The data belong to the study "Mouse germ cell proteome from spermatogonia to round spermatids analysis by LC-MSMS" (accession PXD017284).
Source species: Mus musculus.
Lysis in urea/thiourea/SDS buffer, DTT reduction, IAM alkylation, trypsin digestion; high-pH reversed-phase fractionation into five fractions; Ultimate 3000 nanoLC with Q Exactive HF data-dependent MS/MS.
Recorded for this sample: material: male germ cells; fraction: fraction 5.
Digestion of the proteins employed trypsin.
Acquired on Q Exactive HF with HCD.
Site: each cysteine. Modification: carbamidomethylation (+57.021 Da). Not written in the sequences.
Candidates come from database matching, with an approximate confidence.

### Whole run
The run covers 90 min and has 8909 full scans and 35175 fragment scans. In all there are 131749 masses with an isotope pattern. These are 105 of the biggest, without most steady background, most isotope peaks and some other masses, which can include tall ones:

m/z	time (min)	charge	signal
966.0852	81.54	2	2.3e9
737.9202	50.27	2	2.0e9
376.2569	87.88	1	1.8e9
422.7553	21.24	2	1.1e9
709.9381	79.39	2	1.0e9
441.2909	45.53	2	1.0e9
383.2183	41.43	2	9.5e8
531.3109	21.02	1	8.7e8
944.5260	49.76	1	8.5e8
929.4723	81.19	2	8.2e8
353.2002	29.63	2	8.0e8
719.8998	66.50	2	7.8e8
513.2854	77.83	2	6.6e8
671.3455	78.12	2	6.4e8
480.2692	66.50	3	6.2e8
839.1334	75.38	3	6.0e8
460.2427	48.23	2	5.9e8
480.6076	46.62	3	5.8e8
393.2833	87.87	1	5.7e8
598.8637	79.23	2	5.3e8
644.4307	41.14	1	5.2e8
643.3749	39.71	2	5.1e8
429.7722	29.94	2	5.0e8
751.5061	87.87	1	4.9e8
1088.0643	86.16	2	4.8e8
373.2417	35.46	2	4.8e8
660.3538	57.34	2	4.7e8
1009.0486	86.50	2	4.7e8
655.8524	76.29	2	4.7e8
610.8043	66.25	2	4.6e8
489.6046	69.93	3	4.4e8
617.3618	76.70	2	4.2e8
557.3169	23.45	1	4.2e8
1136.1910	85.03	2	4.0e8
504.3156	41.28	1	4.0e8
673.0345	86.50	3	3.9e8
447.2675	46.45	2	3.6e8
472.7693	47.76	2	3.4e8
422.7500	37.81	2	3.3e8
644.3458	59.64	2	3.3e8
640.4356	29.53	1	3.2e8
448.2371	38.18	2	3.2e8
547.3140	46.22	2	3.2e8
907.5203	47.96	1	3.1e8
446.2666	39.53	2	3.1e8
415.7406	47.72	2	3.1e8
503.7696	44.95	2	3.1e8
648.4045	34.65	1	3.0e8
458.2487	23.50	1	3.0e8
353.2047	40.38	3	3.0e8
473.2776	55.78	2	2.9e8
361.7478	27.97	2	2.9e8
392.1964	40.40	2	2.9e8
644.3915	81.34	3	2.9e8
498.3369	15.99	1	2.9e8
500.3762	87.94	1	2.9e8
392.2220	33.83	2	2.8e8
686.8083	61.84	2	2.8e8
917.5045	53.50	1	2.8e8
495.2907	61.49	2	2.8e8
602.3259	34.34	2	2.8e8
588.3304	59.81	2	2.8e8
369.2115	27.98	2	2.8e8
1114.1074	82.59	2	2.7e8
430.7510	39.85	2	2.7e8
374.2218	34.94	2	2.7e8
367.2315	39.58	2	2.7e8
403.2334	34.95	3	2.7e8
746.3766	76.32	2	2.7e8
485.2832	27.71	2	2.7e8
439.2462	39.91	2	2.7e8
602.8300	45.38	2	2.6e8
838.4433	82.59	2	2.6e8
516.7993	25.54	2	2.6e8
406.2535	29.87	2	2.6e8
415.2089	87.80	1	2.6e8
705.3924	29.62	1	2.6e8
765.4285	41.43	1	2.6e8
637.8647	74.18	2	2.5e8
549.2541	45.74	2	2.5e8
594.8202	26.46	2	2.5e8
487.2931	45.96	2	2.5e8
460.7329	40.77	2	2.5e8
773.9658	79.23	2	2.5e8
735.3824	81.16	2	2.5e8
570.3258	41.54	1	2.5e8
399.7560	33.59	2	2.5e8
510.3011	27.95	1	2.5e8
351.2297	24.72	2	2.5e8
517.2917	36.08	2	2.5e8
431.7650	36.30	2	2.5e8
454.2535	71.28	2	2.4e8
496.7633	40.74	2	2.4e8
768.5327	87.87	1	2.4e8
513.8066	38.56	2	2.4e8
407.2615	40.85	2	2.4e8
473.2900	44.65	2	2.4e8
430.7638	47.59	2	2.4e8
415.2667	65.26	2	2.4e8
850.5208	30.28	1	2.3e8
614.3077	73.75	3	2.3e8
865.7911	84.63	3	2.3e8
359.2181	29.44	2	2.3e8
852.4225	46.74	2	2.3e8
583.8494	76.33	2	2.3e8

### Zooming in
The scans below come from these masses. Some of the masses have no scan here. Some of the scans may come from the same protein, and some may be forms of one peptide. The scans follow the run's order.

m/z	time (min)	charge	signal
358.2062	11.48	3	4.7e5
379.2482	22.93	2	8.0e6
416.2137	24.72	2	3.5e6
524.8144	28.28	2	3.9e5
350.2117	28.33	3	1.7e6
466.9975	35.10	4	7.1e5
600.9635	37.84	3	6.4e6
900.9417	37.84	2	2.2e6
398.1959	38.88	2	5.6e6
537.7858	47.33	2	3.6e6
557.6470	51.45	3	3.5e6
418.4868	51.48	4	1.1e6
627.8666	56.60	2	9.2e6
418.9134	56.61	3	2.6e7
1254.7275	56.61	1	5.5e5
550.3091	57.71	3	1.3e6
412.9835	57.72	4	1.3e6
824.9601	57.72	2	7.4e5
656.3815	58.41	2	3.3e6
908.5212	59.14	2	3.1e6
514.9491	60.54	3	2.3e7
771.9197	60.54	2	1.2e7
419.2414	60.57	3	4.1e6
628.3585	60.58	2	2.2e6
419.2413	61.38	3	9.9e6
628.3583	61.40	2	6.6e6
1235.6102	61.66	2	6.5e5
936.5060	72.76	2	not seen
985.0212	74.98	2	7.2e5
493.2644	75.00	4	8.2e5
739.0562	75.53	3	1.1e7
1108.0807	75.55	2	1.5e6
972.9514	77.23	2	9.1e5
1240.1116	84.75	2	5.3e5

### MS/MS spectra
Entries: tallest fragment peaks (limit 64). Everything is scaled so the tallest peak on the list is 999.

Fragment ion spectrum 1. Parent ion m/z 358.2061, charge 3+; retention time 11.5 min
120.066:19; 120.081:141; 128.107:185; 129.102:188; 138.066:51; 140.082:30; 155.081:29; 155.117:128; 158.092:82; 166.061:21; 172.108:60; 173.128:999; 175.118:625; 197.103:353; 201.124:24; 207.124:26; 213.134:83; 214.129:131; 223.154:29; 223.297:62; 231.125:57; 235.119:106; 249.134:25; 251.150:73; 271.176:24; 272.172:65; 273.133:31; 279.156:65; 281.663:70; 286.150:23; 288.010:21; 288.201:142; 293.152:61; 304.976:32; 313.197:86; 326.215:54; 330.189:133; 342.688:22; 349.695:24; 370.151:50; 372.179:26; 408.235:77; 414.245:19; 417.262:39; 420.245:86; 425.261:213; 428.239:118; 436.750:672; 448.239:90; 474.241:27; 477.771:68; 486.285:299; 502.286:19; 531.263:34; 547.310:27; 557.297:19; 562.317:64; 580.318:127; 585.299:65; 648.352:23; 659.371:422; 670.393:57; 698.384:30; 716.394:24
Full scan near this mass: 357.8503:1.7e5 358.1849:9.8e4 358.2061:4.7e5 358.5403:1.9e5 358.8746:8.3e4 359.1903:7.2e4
ID: TVGRPHHLR - 99%
Source protein: Centrosomal protein of 72 kDa (Cep72, Q9D3R3)
Fragment matches: 175.118: y(1) +R | 288.201: y(2) +L | 425.261: y(3) +H | 213.134: y(3)²⁺ | 562.317: y(4) +H | 281.663: y(4)²⁺ | 659.371: y(5) +P | 330.189: y(5)²⁺ | 408.235: y(6)²⁺ +R | 436.750: y(7)²⁺ +G | 486.285: y(8)²⁺ +V | 201.124: b(2) +TV | 414.245: b(4) +GR | 648.352: b(6) +PH | 158.092: y(1)-NH3 | 271.176: y(2)-NH3 | 428.239: y(7)-NH3²⁺ | 477.771: y(8)-NH3²⁺ | 173.128: a(2) | 207.124: internal PH-CO | 214.129: internal GR | 223.154: internal HL-CO | 235.119: internal PH | 251.150: internal HL | 313.197: internal VGR | 372.179: internal PHH | 448.239: internal GRPH

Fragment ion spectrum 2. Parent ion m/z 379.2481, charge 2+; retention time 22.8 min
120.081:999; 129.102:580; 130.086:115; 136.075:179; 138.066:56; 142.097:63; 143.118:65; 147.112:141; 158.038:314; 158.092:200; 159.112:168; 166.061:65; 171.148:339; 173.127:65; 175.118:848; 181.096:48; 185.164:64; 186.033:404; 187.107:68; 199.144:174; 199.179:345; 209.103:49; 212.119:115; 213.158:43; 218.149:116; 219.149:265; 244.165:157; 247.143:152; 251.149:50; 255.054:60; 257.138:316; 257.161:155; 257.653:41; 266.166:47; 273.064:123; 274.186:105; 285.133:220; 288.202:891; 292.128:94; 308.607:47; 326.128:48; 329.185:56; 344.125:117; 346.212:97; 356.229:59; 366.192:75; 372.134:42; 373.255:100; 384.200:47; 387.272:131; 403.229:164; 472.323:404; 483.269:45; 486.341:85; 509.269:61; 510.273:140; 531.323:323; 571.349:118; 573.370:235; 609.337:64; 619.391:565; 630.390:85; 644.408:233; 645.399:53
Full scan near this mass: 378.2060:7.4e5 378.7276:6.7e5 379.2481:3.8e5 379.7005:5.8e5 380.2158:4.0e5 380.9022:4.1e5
ID: ILSGVIR - 70%; else something unlisted - 30%
Fragment matches: 175.118: y(1) +R | 288.202: y(2) +I | 387.272: y(3) +V | 531.323: y(5) +SG | 266.166: y(5)²⁺ | 644.408: y(6) +L | 158.092: y(1)-NH3 | 257.161: y(5)-H2O²⁺ | 257.653: y(5)-NH3²⁺ | 199.179: a(2)

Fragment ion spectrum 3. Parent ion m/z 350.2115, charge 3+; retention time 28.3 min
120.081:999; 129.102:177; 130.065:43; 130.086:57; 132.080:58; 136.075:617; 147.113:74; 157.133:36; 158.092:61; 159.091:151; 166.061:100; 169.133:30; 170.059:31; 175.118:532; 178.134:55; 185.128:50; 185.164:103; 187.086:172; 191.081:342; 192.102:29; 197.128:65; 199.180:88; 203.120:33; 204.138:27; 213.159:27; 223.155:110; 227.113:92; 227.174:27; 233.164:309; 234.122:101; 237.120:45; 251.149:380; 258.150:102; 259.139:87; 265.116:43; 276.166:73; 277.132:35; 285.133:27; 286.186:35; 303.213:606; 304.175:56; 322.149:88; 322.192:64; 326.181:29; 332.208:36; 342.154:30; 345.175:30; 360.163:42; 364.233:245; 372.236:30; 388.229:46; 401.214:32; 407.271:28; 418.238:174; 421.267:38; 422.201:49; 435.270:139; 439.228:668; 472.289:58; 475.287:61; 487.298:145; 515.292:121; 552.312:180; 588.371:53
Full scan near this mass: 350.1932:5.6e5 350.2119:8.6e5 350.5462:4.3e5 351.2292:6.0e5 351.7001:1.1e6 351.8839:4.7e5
ID: LHLAVPN[Deamidated]KR - 99%
Source protein: GTP-binding protein 4 (Gtpbp4, Q99ME9)
Fragment matches: 175.118: y(1) +R | 303.213: y(2) +K | 418.238: y(3) +N[Deamidated] | 515.292: y(4) +P | 258.150: y(4)²⁺ | 251.149: b(2) +LH | 364.233: b(3) +L | 435.270: b(4) +A | 158.092: y(1)-NH3 | 286.186: y(2)-NH3 | 401.214: y(3)-NH3 | 223.155: a(2)

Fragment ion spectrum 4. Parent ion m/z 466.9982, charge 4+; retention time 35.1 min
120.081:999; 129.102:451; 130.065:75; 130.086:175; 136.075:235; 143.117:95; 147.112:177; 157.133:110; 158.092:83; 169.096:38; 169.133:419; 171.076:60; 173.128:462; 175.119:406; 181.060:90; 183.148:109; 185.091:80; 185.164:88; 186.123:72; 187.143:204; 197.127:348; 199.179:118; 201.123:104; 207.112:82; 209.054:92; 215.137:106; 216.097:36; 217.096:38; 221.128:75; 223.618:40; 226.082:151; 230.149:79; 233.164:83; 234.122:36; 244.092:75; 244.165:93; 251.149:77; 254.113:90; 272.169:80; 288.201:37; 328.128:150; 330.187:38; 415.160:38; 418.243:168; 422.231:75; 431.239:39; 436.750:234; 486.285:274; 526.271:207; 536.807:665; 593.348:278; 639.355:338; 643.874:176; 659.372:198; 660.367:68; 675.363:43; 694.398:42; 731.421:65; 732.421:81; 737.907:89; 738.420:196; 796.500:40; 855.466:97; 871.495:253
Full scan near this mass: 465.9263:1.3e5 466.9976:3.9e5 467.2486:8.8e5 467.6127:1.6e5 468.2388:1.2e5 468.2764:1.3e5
Against scan 1, this peptide measures about 792.37 Da heavier. Shared peaks include that scan's y(1), y(2), y(5), y(5)²⁺, y(7)²⁺ and y(8)²⁺.
ID: ENFSTTLTVGRPHHLR - 99%
Source protein: Centrosomal protein of 72 kDa (Cep72, Q9D3R3)
Fragment matches: 175.119: y(1) +R | 288.201: y(2) +L | 659.372: y(5) +PHH | 330.187: y(5)²⁺ | 436.750: y(7)²⁺ +GR | 486.285: y(8)²⁺ +V | 536.807: y(9)²⁺ +T | 593.348: y(10)²⁺ +L | 643.874: y(11)²⁺ +T | 694.398: y(12)²⁺ +T | 737.907: y(13)²⁺ +S | 244.092: b(2) +EN | 158.092: y(1)-NH3 | 855.466: y(7)-NH3 | 226.082: b(2)-H2O | 216.097: a(2) | 120.081: F immonium

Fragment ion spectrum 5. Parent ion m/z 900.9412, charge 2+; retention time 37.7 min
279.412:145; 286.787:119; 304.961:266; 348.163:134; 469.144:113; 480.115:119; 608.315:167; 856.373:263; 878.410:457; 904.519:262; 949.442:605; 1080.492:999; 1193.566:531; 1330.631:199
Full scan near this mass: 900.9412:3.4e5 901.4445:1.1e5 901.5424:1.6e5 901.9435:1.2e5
ID: LTQQHLMAMTSQAQGR - 90%
Source protein: Synaptonemal complex protein 2 (Sycp2, Q9CUU3)
Fragment matches: 878.410: y(8) | 949.442: y(9) +A | 1080.492: y(10) +M | 1193.566: y(11) +L | 1330.631: y(12) +H | 608.315: b(5)

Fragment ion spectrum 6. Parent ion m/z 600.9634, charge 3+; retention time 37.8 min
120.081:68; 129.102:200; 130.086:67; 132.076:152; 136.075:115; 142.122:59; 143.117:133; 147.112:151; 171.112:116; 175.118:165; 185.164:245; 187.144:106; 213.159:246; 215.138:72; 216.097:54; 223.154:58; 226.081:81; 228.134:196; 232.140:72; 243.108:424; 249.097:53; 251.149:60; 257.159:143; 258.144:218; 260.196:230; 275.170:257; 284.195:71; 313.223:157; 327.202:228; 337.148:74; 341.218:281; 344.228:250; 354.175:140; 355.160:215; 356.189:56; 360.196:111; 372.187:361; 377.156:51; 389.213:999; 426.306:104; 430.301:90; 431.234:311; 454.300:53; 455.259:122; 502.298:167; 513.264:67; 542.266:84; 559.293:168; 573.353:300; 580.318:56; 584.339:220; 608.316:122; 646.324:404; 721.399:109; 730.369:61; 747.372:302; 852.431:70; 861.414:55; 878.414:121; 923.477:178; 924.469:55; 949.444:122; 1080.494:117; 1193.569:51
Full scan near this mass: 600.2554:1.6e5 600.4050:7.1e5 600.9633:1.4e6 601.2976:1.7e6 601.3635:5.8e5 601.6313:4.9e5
Same neutral mass as scan 5, in a different charge state and at about the same time. The peaks in common include scan 5's b(5), y(8), y(9), y(10) and y(11).
ID: LTQQHLMAMTSQAQGR - 99%
Source protein: Synaptonemal complex protein 2 (Sycp2, Q9CUU3)
Fragment matches: 175.118: y(1) +R | 232.140: y(2) +G | 360.196: y(3) +Q | 431.234: y(4) +A | 559.293: y(5) +Q | 646.324: y(6) +S | 747.372: y(7) +T | 878.414: y(8) +M | 949.444: y(9) +A | 1080.494: y(10) +M | 1193.569: y(11) +L | 215.138: b(2) +LT | 608.316: b(5) +QQH | 721.399: b(6) +L | 852.431: b(7) +M | 923.477: b(8) +A | 542.266: y(5)-NH3 | 187.144: a(2) | 580.318: a(5)

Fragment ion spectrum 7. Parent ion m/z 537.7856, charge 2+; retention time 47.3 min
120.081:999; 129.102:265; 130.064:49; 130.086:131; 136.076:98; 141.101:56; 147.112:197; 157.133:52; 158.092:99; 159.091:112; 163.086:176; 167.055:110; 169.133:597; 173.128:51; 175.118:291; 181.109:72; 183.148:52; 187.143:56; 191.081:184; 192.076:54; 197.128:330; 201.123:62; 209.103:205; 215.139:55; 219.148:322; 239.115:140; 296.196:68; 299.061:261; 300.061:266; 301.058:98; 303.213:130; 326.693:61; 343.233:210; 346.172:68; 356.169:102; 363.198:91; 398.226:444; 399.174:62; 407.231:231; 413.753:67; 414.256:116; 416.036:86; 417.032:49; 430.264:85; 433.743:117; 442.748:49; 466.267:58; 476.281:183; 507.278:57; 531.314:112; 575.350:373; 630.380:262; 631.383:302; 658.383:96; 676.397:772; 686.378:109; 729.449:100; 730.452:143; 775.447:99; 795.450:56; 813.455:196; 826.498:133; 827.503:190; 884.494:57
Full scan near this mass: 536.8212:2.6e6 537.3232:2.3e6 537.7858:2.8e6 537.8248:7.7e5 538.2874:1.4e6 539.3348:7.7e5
ID: [Carbamyl]-FAHTVITSR - 90%
Source protein: Inter-alpha-trypsin inhibitor heavy chain H4 (ITIH4, Q3T052, Bos taurus), a common contaminant
Fragment matches: 175.118: y(1) +R | 363.198: y(3) +TS | 476.281: y(4) +I | 575.350: y(5) +V | 676.397: y(6) +T | 813.455: y(7) +H | 407.231: y(7)²⁺ | 884.494: y(8) +A | 442.748: y(8)²⁺ | 191.081: b(1) +[Carbamyl]-F | 399.174: b(3) +AH | 158.092: y(1)-NH3 | 346.172: y(3)-NH3 | 658.383: y(6)-H2O | 795.450: y(7)-H2O | 398.226: y(7)-H2O²⁺ | 433.743: y(8)-H2O²⁺ | 163.086: a(1) | 173.128: internal TV-CO | 181.109: internal AH-CO | 187.143: internal IT-CO | 197.128: internal IT-H2O | 201.123: internal TV | 209.103: internal AH | 215.139: internal IT | 239.115: internal HT | 120.081: F immonium

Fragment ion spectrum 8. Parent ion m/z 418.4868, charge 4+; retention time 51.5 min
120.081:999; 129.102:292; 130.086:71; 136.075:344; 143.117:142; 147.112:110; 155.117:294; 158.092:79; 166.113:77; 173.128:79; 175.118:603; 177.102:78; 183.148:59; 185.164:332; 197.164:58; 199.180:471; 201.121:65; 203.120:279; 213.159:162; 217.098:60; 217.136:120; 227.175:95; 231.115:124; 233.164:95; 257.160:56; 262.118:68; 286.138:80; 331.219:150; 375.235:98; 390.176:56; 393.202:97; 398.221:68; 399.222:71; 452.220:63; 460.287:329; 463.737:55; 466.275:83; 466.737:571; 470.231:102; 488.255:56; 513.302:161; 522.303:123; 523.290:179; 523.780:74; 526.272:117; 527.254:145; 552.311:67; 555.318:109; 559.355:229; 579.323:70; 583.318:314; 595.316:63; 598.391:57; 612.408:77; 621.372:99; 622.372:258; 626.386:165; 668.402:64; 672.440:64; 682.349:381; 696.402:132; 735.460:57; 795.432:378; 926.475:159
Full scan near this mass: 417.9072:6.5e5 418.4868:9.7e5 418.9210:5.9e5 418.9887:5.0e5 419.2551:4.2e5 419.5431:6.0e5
ID: KVLGDLIFNQPDRR - 90%
Source protein: Dephospho-CoA kinase domain-containing protein (Dcakd, Q8BHC4)
Fragment matches: 175.118: y(1) +R | 331.219: y(2) +R | 166.113: y(2)²⁺ | 393.202: y(6)²⁺ | 466.737: y(7)²⁺ +F | 513.302: b(5) | 626.386: b(6) +L | 158.092: y(1)-NH3 | 526.272: y(4)-NH3 | 598.391: a(6) | 286.138: internal LGD | 390.176: internal FNQ | 399.222: internal LGDL | 120.081: F immonium
Probable second peptide in the scan: LIVMLSEYKR, 3+, precursor 417.91. Ions: 227.175: b(2) | 466.275: y(3) | 595.316: y(4) | 682.349: y(5) | 795.432: y(6) | 926.475: y(7)

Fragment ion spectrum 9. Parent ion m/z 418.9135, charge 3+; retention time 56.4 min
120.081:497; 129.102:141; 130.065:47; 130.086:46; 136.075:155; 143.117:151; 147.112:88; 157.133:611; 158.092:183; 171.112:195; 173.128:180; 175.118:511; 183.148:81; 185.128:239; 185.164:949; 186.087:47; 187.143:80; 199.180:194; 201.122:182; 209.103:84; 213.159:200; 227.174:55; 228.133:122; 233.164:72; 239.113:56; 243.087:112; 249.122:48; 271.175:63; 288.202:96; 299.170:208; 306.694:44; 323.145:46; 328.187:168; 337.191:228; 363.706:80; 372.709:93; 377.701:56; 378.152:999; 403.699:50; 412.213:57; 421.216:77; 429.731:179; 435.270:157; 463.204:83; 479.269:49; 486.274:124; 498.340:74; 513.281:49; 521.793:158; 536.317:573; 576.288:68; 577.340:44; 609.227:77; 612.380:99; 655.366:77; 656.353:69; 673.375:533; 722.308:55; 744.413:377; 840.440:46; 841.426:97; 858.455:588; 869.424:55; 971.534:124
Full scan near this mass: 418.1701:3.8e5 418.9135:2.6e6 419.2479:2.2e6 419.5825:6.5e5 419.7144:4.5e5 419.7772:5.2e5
ID: IVALNAHTFLR - 99%
Source protein: rRNA 2'-O-methyltransferase fibrillarin (Fbl, P35550) (or a close relative)
Fragment matches: 175.118: y(1) +R | 288.202: y(2) +L | 435.270: y(3) +F | 536.317: y(4) +T | 673.375: y(5) +H | 337.191: y(5)²⁺ | 744.413: y(6) +A | 372.709: y(6)²⁺ | 858.455: y(7) +N | 429.731: y(7)²⁺ | 971.534: y(8) +L | 486.274: y(8)²⁺ | 521.793: y(9)²⁺ +A | 213.159: b(2) +IV | 158.092: y(1)-NH3 | 271.175: y(2)-NH3 | 655.366: y(5)-H2O | 656.353: y(5)-NH3 | 328.187: y(5)-H2O²⁺ | 363.706: y(6)-H2O²⁺ | 840.440: y(7)-H2O | 841.426: y(7)-NH3 | 421.216: y(7)-NH3²⁺ | 513.281: y(9)-NH3²⁺ | 185.164: a(2) | 143.117: internal VA-CO | 157.133: internal AL-CO | 171.112: internal VA | 185.128: internal AL | 186.087: internal NA | 209.103: internal AH | 228.133: internal LN | 239.113: internal HT | 249.122: internal TF | 299.170: internal ALN | 323.145: internal NAH | 120.081: F immonium

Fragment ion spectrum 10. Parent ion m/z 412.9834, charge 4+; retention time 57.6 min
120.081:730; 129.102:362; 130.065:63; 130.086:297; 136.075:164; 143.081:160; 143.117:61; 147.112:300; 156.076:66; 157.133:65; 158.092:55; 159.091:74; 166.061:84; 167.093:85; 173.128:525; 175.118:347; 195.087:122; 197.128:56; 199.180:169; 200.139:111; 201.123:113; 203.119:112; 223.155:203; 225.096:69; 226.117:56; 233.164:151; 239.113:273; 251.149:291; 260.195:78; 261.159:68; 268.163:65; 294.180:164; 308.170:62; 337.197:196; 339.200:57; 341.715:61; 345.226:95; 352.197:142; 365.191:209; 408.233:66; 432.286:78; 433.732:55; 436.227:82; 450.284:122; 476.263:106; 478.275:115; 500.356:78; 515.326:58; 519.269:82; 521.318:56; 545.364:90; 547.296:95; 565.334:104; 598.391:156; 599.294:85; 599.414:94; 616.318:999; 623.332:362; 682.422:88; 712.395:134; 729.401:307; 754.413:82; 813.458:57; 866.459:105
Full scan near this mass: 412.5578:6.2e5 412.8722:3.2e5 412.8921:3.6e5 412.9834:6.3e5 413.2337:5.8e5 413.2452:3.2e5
ID: ITHLGNSLMHLTALK - 90%
Source protein: Centrosomal protein of 72 kDa (Cep72, Q9D3R3)
Fragment matches: 147.112: y(1) +K | 260.195: y(2) +L | 545.364: y(5) +LTA | 682.422: y(6) +H | 341.715: y(6)²⁺ | 813.458: y(7) +M | 352.197: b(3) +ITH | 129.102: y(1)-H2O | 130.086: y(1)-NH3 | 197.128: b(2)-H2O
Probable second peptide in the scan: AAGGLHLPSWAR, 3+, precursor 412.56. Ions: 143.081: b(2) | 175.118: y(1) | 519.269: y(4) | 616.318: y(5) | 729.401: y(6) | 866.459: y(7)

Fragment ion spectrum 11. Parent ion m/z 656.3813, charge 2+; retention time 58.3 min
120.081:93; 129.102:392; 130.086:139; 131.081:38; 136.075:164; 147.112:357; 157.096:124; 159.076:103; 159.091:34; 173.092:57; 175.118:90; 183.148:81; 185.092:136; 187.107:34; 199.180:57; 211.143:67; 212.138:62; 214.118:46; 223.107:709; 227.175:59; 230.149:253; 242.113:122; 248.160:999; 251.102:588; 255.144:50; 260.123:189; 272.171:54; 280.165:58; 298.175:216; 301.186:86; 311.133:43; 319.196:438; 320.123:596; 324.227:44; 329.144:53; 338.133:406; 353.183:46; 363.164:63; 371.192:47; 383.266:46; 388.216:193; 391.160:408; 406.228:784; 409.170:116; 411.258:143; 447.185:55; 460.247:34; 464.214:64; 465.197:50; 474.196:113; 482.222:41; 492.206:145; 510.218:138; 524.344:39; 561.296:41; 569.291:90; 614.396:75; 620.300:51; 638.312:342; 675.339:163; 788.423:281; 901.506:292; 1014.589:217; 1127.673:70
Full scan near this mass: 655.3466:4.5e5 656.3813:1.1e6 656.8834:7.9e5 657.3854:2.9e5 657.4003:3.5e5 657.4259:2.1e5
ID: SPILLINTSTPR - 99%
Source protein: Synaptonemal complex protein 2 (Sycp2, Q9CUU3)
Fragment matches: 175.118: y(1) +R | 272.171: y(2) +P | 460.247: y(4) +ST | 561.296: y(5) +T | 675.339: y(6) +N | 788.423: y(7) +I | 901.506: y(8) +L | 1014.589: y(9) +L | 1127.673: y(10) +I | 185.092: b(2) +SP | 298.175: b(3) +I | 411.258: b(4) +L | 524.344: b(5) +L | 255.144: y(2)-NH3 | 280.165: b(3)-H2O | 157.096: a(2) | 383.266: a(4)

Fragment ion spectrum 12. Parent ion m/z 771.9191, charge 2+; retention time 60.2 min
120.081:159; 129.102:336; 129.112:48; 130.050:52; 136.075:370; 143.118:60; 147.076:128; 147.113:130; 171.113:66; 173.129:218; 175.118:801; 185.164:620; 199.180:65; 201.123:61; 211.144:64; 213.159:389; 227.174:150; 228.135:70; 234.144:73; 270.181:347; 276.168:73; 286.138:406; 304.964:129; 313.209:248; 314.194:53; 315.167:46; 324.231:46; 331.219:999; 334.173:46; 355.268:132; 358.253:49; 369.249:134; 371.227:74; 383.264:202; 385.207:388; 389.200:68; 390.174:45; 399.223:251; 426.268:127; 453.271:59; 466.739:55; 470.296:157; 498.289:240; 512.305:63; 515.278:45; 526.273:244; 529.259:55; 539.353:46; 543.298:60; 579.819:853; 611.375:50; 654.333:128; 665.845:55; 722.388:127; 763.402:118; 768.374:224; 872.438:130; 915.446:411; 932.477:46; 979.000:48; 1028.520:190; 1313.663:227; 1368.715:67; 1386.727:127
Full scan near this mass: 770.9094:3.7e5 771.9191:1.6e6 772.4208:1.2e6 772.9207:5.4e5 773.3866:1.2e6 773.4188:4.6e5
Relative to scan 8, the neutral mass is about 128.09 Da lighter. The peaks in common include scan 8's y(1), y(2) and y(7)²⁺. Shifted by that mass: scan 8's b(5) to 385.207 (b(4) here), b(6) to 498.289 (b(5) here).
ID: VLGDLIFNQPDRR - 99%
Source protein: Dephospho-CoA kinase domain-containing protein (Dcakd, Q8BHC4)
Fragment matches: 175.118: y(1) +R | 331.219: y(2) +R | 543.298: y(4) +PD | 466.739: y(7)²⁺ +FNQ | 579.819: y(9)²⁺ +LI | 665.845: y(11)²⁺ +GD | 722.388: y(12)²⁺ +L | 213.159: b(2) +VL | 270.181: b(3) +G | 385.207: b(4) +D | 498.289: b(5) +L | 611.375: b(6) +I | 1368.715: b(12) | 313.209: y(2)-H2O | 314.194: y(2)-NH3 | 526.273: y(4)-NH3 | 654.333: y(5)-NH3 | 768.374: y(6)-NH3 | 915.446: y(7)-NH3 | 1028.520: y(8)-NH3 | 1313.663: y(11)-NH3 | 185.164: a(2) | 470.296: a(5) | 763.402: parent-NH3²⁺ | 143.118: internal LG-CO | 171.113: internal LG | 199.180: internal LI-CO | 227.174: internal LI | 286.138: internal LGD | 390.174: internal FNQ | 399.223: internal LGDL | 120.081: F immonium | 129.112: R immonium

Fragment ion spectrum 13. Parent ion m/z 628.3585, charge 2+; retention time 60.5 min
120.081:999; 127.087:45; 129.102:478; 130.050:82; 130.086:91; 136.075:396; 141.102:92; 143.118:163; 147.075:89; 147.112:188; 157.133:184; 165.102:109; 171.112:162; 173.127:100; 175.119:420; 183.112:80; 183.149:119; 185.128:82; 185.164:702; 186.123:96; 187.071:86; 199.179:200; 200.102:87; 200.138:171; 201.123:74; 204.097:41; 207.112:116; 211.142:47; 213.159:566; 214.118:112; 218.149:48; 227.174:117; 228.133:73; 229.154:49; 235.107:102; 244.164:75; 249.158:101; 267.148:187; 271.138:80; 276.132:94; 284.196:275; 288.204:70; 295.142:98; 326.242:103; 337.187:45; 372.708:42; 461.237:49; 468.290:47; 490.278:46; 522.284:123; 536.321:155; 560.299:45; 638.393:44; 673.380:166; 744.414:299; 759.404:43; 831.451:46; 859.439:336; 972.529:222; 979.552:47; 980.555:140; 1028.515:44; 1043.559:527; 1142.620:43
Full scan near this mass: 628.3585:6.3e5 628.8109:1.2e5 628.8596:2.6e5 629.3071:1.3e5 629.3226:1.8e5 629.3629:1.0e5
Compared with scan 9, this peptide measures about 0.98 Da heavier. Recurring here: that scan's b(2), y(1), y(2), y(4), y(5), y(5)²⁺, y(6) and y(6)²⁺. Shifted by that mass, divided by the ion's charge: scan 9's y(7) to 859.439, y(8) to 972.529, y(9)²⁺ to 522.284.
ID: IVALN[Deamidated]AHTFLR - 99%
Source protein: rRNA 2'-O-methyltransferase fibrillarin (Fbl, P35550) (or a close relative)
Fragment matches: 175.119: y(1) +R | 288.204: y(2) +L | 536.321: y(4) +TF | 673.380: y(5) +H | 337.187: y(5)²⁺ | 744.414: y(6) +A | 372.708: y(6)²⁺ | 859.439: y(7) +N[Deamidated] | 972.529: y(8) +L | 1043.559: y(9) +A | 522.284: y(9)²⁺ | 1142.620: y(10) +V | 213.159: b(2) +IV | 284.196: b(3) +A | 185.164: a(2) | 143.118: internal VA-CO | 157.133: internal AL-CO | 171.112: internal VA | 185.128: internal AL | 187.071: internal N[Deamidated]A | 120.081: F immonium

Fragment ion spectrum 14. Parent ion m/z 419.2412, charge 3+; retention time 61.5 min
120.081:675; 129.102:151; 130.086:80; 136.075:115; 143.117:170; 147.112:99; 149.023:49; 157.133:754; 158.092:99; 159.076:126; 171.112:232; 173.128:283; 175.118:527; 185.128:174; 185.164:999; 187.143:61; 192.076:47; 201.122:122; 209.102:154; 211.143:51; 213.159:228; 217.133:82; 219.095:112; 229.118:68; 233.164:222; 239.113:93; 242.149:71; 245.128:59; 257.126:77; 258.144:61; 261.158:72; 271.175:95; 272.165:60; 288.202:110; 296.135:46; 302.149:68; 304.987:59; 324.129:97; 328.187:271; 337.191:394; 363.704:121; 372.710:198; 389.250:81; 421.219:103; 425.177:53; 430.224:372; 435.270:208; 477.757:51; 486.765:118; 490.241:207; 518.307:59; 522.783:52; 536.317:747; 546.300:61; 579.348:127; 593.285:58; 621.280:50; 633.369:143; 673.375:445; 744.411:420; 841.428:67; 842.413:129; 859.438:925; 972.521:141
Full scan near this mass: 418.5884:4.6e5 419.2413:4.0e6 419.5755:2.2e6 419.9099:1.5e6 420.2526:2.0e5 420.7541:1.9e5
Same neutral mass as scan 13, at another charge. Recurring here: that scan's y(2), y(4), y(5), y(5)²⁺, y(6), y(6)²⁺, y(7) and y(8).
ID: IVALN[Deamidated]AHTFLR - 99%
Source protein: rRNA 2'-O-methyltransferase fibrillarin (Fbl, P35550) (or a close relative)
Fragment matches: 175.118: y(1) +R | 288.202: y(2) +L | 435.270: y(3) +F | 536.317: y(4) +T | 673.375: y(5) +H | 337.191: y(5)²⁺ | 744.411: y(6) +A | 372.710: y(6)²⁺ | 859.438: y(7) +N[Deamidated] | 430.224: y(7)²⁺ | 972.521: y(8) +L | 486.765: y(8)²⁺ | 213.159: b(2) +IV | 158.092: y(1)-NH3 | 271.175: y(2)-NH3 | 518.307: y(4)-H2O | 328.187: y(5)-H2O²⁺ | 363.704: y(6)-H2O²⁺ | 841.428: y(7)-H2O | 842.413: y(7)-NH3 | 421.219: y(7)-H2O²⁺ | 477.757: y(8)-H2O²⁺ | 185.164: a(2) | 143.117: internal VA-CO | 157.133: internal AL-CO | 171.112: internal VA | 185.128: internal AL | 201.122: internal LN[Deamidated]-CO | 209.102: internal AH | 229.118: internal LN[Deamidated] | 233.164: internal FL-CO | 239.113: internal HT | 261.158: internal FL | 324.129: internal N[Deamidated]AH | 425.177: internal N[Deamidated]AHT | 120.081: F immonium

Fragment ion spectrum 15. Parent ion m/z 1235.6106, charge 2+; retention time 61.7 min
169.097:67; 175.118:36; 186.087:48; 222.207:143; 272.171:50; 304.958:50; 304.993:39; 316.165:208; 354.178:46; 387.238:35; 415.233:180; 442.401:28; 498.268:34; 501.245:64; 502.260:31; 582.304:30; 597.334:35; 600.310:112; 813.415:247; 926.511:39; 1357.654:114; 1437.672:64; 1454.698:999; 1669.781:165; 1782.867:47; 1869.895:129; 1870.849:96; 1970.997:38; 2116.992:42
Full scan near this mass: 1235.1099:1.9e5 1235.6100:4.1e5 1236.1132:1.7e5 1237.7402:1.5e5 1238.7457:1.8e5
ID: GQPAFVSLSQPPCSSLPSTQQPR as its M+1 isotope - 99%
Source protein: Spindle and centriole-associated protein 1 (Spice1, Q8C804)
Fragment matches: 175.118: y(1) +R | 272.171: y(2) +P | 813.415: y(7) | 926.511: y(8) +L | 1357.654: y(12) | 1454.698: y(13) +P | 1669.781: y(15) +SQ | 1782.867: y(16) +L | 1869.895: y(17) +S | 186.087: b(2) +GQ | 354.178: b(4) +PA | 501.245: b(5) +F | 600.310: b(6) +V | 1437.672: y(13)-NH3 | 582.304: b(6)-H2O | 169.097: internal PA | 316.165: internal PAF | 415.233: internal PAFV

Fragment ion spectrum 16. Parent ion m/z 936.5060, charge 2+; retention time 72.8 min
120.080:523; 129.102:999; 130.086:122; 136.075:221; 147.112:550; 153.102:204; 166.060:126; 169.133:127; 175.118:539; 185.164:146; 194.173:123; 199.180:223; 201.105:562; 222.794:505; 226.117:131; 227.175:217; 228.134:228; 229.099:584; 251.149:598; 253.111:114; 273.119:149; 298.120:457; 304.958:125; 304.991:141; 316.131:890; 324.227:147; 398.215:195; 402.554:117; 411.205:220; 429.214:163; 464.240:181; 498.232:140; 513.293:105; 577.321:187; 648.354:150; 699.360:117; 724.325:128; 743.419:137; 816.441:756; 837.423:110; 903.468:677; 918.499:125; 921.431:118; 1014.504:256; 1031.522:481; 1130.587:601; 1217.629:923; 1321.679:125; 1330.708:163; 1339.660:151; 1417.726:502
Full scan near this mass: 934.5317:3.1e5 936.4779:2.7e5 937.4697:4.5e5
ID: LLPMSLSVQSPAALSTEK - 99%
Source protein: Protein HIRA (Hira, Q61666)
Fragment matches: 147.112: y(1) +K | 464.240: y(4) +STE | 577.321: y(5) +L | 648.354: y(6) +A | 816.441: y(8) +PA | 903.468: y(9) +S | 1031.522: y(10) +Q | 1130.587: y(11) +V | 1217.629: y(12) +S | 1330.708: y(13) +L | 1417.726: y(14) +S | 227.175: b(2) +LL | 324.227: b(3) +P | 129.102: y(1)-H2O | 130.086: y(1)-NH3 | 1014.504: y(10)-NH3 | 199.180: a(2) | 298.120: internal PMS-H2O | 316.131: internal PMS | 429.214: internal LPMS

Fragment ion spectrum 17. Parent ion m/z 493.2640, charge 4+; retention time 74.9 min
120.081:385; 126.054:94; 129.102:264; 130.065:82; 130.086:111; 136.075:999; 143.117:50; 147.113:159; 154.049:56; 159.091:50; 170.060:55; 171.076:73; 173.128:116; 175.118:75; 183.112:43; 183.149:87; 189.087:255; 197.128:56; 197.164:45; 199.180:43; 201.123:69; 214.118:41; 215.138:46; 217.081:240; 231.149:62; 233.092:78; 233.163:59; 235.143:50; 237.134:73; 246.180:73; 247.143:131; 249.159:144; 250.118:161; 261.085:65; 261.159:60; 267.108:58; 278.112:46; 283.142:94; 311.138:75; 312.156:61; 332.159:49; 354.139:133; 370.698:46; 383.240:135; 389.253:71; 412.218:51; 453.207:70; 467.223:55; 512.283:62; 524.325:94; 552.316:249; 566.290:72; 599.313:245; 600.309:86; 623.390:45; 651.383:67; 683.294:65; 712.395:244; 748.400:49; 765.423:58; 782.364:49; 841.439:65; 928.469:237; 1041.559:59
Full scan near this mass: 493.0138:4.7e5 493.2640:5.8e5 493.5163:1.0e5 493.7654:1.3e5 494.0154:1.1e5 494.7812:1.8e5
ID: KIFYVNYLSELSEHVK as its M+1 isotope - 99%
Source protein: Rho GTPase-activating protein 1 (Arhgap1, Q5FWK3)
Fragment matches: 147.113: y(1) +K | 246.180: y(2) +V | 383.240: y(3) +H | 512.283: y(4) +E | 599.313: y(5) +S | 712.395: y(6) +L | 841.439: y(7) +E | 928.469: y(8) +S | 389.253: b(3) +KIF | 552.316: b(4) +Y | 651.383: b(5) +V | 765.423: b(6) +N | 129.102: y(1)-H2O | 130.086: y(1)-NH3 | 412.218: y(7)-H2O²⁺ | 748.400: b(6)-NH3 | 524.325: a(4) | 623.390: a(5) | 173.128: internal LS-CO | 183.112: internal LS-H2O | 189.087: internal SE-CO | 201.123: internal LS | 214.118: internal VN | 217.081: internal SE | 233.163: internal IF-CO | 237.134: internal HV | 250.118: internal NY-CO | 261.159: internal IF | 267.108: internal EH | 278.112: internal NY | 283.142: internal FY-CO | 311.138: internal FY | 354.139: internal SEH | 453.207: internal SEHV | 467.223: internal LSEH | 120.081: F immonium | 136.075: Y immonium

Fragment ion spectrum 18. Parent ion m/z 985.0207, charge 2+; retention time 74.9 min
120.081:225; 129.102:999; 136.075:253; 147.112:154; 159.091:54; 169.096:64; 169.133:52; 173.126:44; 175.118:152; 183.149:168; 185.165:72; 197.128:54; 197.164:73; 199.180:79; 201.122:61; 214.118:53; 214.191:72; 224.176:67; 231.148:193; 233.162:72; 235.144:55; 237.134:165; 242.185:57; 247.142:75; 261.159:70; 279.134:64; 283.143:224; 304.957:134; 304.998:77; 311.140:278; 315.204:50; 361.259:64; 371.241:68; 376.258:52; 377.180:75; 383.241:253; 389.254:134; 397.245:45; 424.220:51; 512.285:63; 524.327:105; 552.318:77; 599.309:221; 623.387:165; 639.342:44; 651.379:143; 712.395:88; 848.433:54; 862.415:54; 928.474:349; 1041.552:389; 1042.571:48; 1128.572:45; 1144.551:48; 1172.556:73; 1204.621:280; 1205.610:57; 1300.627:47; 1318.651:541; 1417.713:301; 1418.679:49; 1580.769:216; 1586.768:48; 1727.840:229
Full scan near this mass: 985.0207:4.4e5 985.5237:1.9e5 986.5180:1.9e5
ID: KIFYVNYLSELSEHVK - 99%
Source protein: Rho GTPase-activating protein 1 (Arhgap1, Q5FWK3)
Fragment matches: 147.112: y(1) +K | 383.241: y(3) +HV | 512.285: y(4) +E | 599.309: y(5) +S | 712.395: y(6) +L | 928.474: y(8) +SE | 1041.552: y(9) +L | 1204.621: y(10) +Y | 1318.651: y(11) +N | 1417.713: y(12) +V | 1580.769: y(13) +Y | 1727.840: y(14) +F | 242.185: b(2) +KI | 389.254: b(3) +F | 552.318: b(4) +Y | 651.379: b(5) +V | 129.102: y(1)-H2O | 1300.627: y(11)-H2O | 224.176: b(2)-H2O | 371.241: b(3)-H2O | 214.191: a(2) | 361.259: a(3) | 623.387: a(5) | 173.126: internal LS-CO | 201.122: internal LS | 214.118: internal VN | 233.162: internal IF-CO | 237.134: internal HV | 261.159: internal IF | 283.143: internal FY-CO | 311.140: internal FY | 377.180: internal YVN | 424.220: internal IFY | 120.081: F immonium | 136.075: Y immonium

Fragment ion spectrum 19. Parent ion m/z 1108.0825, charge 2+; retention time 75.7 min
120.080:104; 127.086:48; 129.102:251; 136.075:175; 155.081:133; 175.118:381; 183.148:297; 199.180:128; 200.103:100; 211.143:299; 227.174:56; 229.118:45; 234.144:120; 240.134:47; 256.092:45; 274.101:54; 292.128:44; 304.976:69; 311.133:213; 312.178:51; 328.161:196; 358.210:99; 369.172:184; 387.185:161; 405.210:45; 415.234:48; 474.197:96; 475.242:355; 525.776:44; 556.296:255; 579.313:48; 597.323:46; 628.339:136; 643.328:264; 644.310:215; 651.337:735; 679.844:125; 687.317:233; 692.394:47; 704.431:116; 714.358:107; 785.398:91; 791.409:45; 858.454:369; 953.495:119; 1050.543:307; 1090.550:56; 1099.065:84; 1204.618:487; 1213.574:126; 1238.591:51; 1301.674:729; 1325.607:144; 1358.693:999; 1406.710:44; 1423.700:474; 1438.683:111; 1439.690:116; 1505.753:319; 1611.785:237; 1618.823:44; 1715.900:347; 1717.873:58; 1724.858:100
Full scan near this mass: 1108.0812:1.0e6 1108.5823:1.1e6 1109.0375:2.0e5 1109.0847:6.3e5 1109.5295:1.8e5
ID: LLN[Deamidated]GTPLFGPPGPPAAASPFHR - 95%
Source protein: Inter-alpha-trypsin inhibitor heavy chain H4 (ITIH4, Q3T052, Bos taurus), a common contaminant
Fragment matches: 175.118: y(1) +R | 312.178: y(2) +H | 556.296: y(4) +PF | 643.328: y(5) +S | 714.358: y(6) +A | 785.398: y(7) +A | 953.495: y(9) +PA | 1050.543: y(10) +P | 1204.618: y(12) +PG | 1301.674: y(13) +P | 651.337: y(13)²⁺ | 1358.693: y(14) +G | 679.844: y(14)²⁺ | 1505.753: y(15) +F | 1618.823: y(16) +L | 1715.900: y(17) +P | 858.454: y(17)²⁺ | 227.174: b(2) +LL | 597.323: b(6) | 1090.550: y(11)-NH3 | 579.313: b(6)-H2O | 692.394: b(7)-H2O | 199.180: a(2) | 1099.065: parent-H2O²⁺ | 127.086: internal GP-CO | 155.081: internal GP | 183.148: internal PL-CO | 211.143: internal PL | 229.118: internal LN[Deamidated] | 240.134: internal PAA | 256.092: internal N[Deamidated]GT-H2O | 274.101: internal N[Deamidated]GT | 358.210: internal PLF | 387.185: internal LN[Deamidated]GT | 415.234: internal PLFG | 120.080: F immonium

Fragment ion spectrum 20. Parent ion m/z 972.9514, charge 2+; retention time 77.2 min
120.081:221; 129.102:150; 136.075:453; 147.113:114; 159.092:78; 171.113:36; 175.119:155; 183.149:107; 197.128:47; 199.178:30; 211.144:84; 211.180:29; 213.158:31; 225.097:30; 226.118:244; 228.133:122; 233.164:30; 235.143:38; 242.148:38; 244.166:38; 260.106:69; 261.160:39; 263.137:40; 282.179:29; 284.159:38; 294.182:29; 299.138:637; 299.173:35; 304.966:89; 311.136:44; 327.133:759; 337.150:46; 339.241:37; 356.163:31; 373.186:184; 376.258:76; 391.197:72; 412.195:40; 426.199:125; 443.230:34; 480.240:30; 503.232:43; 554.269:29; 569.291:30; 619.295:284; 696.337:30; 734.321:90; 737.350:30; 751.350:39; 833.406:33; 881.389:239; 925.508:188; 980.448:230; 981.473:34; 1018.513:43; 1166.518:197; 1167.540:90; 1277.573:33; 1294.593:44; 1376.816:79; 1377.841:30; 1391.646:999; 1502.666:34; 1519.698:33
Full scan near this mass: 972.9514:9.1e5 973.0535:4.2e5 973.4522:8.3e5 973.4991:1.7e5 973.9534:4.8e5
ID: YYVQPQWVFDCVNAR - 99%
Source protein: Pescadillo homolog (Pes1, Q9EQ61)
Fragment matches: 175.119: y(1) +R | 619.295: y(5) | 734.321: y(6) +D | 881.389: y(7) +F | 980.448: y(8) +V | 1166.518: y(9) +W | 1294.593: y(10) +Q | 1391.646: y(11) +P | 696.337: y(11)²⁺ | 1519.698: y(12) +Q | 327.133: b(2) +YY | 426.199: b(3) +V | 1277.573: y(10)-NH3 | 1502.666: y(12)-NH3 | 751.350: y(12)-H2O²⁺ | 299.138: a(2) | 226.118: internal QP | 228.133: internal VQ | 235.143: internal YV-CO | 260.106: internal CV | 263.137: internal YV | 391.197: internal YVQ | 412.195: internal PQW | 120.081: F immonium | 136.075: Y immonium | 159.092: W immonium

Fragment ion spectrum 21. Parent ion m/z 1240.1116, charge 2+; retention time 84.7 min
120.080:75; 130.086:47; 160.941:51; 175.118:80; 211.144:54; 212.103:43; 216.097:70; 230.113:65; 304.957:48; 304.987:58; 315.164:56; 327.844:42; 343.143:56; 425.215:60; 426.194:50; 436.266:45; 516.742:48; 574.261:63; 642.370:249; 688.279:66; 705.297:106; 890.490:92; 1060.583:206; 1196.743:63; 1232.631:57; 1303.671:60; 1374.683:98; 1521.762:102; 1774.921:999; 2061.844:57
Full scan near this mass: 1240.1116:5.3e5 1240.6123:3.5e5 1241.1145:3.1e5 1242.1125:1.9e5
ID: MMQTNVPGVFAAGDAVTFPLAWR - 90%
Source protein: Apoptosis-inducing factor 3 (Aifm3, Q3TY86)
Fragment matches: 175.118: y(1) +R | 642.370: y(5) | 890.490: y(7) +TF | 1060.583: y(9) +AV | 1232.631: y(11) +GD | 1303.671: y(12) +A | 1374.683: y(13) +A | 1521.762: y(14) +F | 1774.921: y(17) +PGV | 705.297: b(6) | 688.279: b(6)-NH3 | 211.144: internal PL | 212.103: internal QT-H2O | 216.097: internal TN | 230.113: internal QT | 315.164: internal TNV | 120.080: F immonium

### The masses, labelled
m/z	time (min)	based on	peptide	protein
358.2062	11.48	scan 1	TVGRPHHLR	Cep72
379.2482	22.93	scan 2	ILSGVIR (uncertain)	-
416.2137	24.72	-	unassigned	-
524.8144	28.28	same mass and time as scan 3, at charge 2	LHLAVPN[Deamidated]KR	Gtpbp4
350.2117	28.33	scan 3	LHLAVPN[Deamidated]KR	Gtpbp4
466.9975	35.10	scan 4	ENFSTTLTVGRPHHLR	Cep72
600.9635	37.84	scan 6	LTQQHLMAMTSQAQGR	Sycp2
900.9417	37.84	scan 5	LTQQHLMAMTSQAQGR	Sycp2
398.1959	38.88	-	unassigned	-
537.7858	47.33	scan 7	[Carbamyl]-FAHTVITSR	ITIH4 of Bos taurus, a contaminant
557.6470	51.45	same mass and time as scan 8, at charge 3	KVLGDLIFNQPDRR	Dcakd
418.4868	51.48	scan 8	KVLGDLIFNQPDRR	Dcakd
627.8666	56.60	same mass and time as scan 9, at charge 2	IVALNAHTFLR	Fbl (or a close relative)
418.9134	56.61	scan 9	IVALNAHTFLR	Fbl (or a close relative)
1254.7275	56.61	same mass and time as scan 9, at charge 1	IVALNAHTFLR	Fbl (or a close relative)
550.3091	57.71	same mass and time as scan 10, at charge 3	ITHLGNSLMHLTALK	Cep72
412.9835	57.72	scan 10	ITHLGNSLMHLTALK	Cep72
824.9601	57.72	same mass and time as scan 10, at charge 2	ITHLGNSLMHLTALK	Cep72
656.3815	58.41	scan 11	SPILLINTSTPR	Sycp2
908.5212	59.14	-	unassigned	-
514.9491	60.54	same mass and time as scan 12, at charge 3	VLGDLIFNQPDRR	Dcakd
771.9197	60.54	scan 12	VLGDLIFNQPDRR	Dcakd
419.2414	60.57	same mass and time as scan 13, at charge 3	IVALN[Deamidated]AHTFLR	Fbl (or a close relative)
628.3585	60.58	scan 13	IVALN[Deamidated]AHTFLR	Fbl (or a close relative)
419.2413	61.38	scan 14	IVALN[Deamidated]AHTFLR	Fbl (or a close relative)
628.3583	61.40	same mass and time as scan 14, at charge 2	IVALN[Deamidated]AHTFLR	Fbl (or a close relative)
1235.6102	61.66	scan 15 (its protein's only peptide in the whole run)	GQPAFVSLSQPPCSSLPSTQQPR as its M+1 isotope	Spice1 (rests on one peptide)
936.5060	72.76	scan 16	LLPMSLSVQSPAALSTEK	Hira
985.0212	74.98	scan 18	KIFYVNYLSELSEHVK	Arhgap1
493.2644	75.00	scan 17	KIFYVNYLSELSEHVK as its M+1 isotope	Arhgap1
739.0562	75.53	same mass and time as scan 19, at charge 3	LLN[Deamidated]GTPLFGPPGPPAAASPFHR	ITIH4 of Bos taurus, a contaminant
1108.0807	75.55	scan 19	LLN[Deamidated]GTPLFGPPGPPAAASPFHR	ITIH4 of Bos taurus, a contaminant
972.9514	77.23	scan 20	YYVQPQWVFDCVNAR	Pes1
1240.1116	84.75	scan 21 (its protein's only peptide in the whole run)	MMQTNVPGVFAAGDAVTFPLAWR	Aifm3 (rests on one peptide)

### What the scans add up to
- Scans 1, 4 and 10: 3 peptides of Centrosomal protein of 72 kDa (Cep72, Q9D3R3). These scans cover residues 42-56 and 160-175 of its 646 residues.
- Scans 5, 6 and 11: 2 peptides of Synaptonemal complex protein 2 (Sycp2, Q9CUU3). These scans cover residues 487-498 and 1361-1376 of its 1500 residues.
- Scans 7 and 19: 2 peptides of Inter-alpha-trypsin inhibitor heavy chain H4 (ITIH4, Q3T052, Bos taurus), a common contaminant. These scans cover residues 49-57 and 644-665 of its 916 residues.
- Scans 8 and 12: 2 peptides of Dephospho-CoA kinase domain-containing protein (Dcakd, Q8BHC4). These scans cover residues 67-80 of its 231 residues.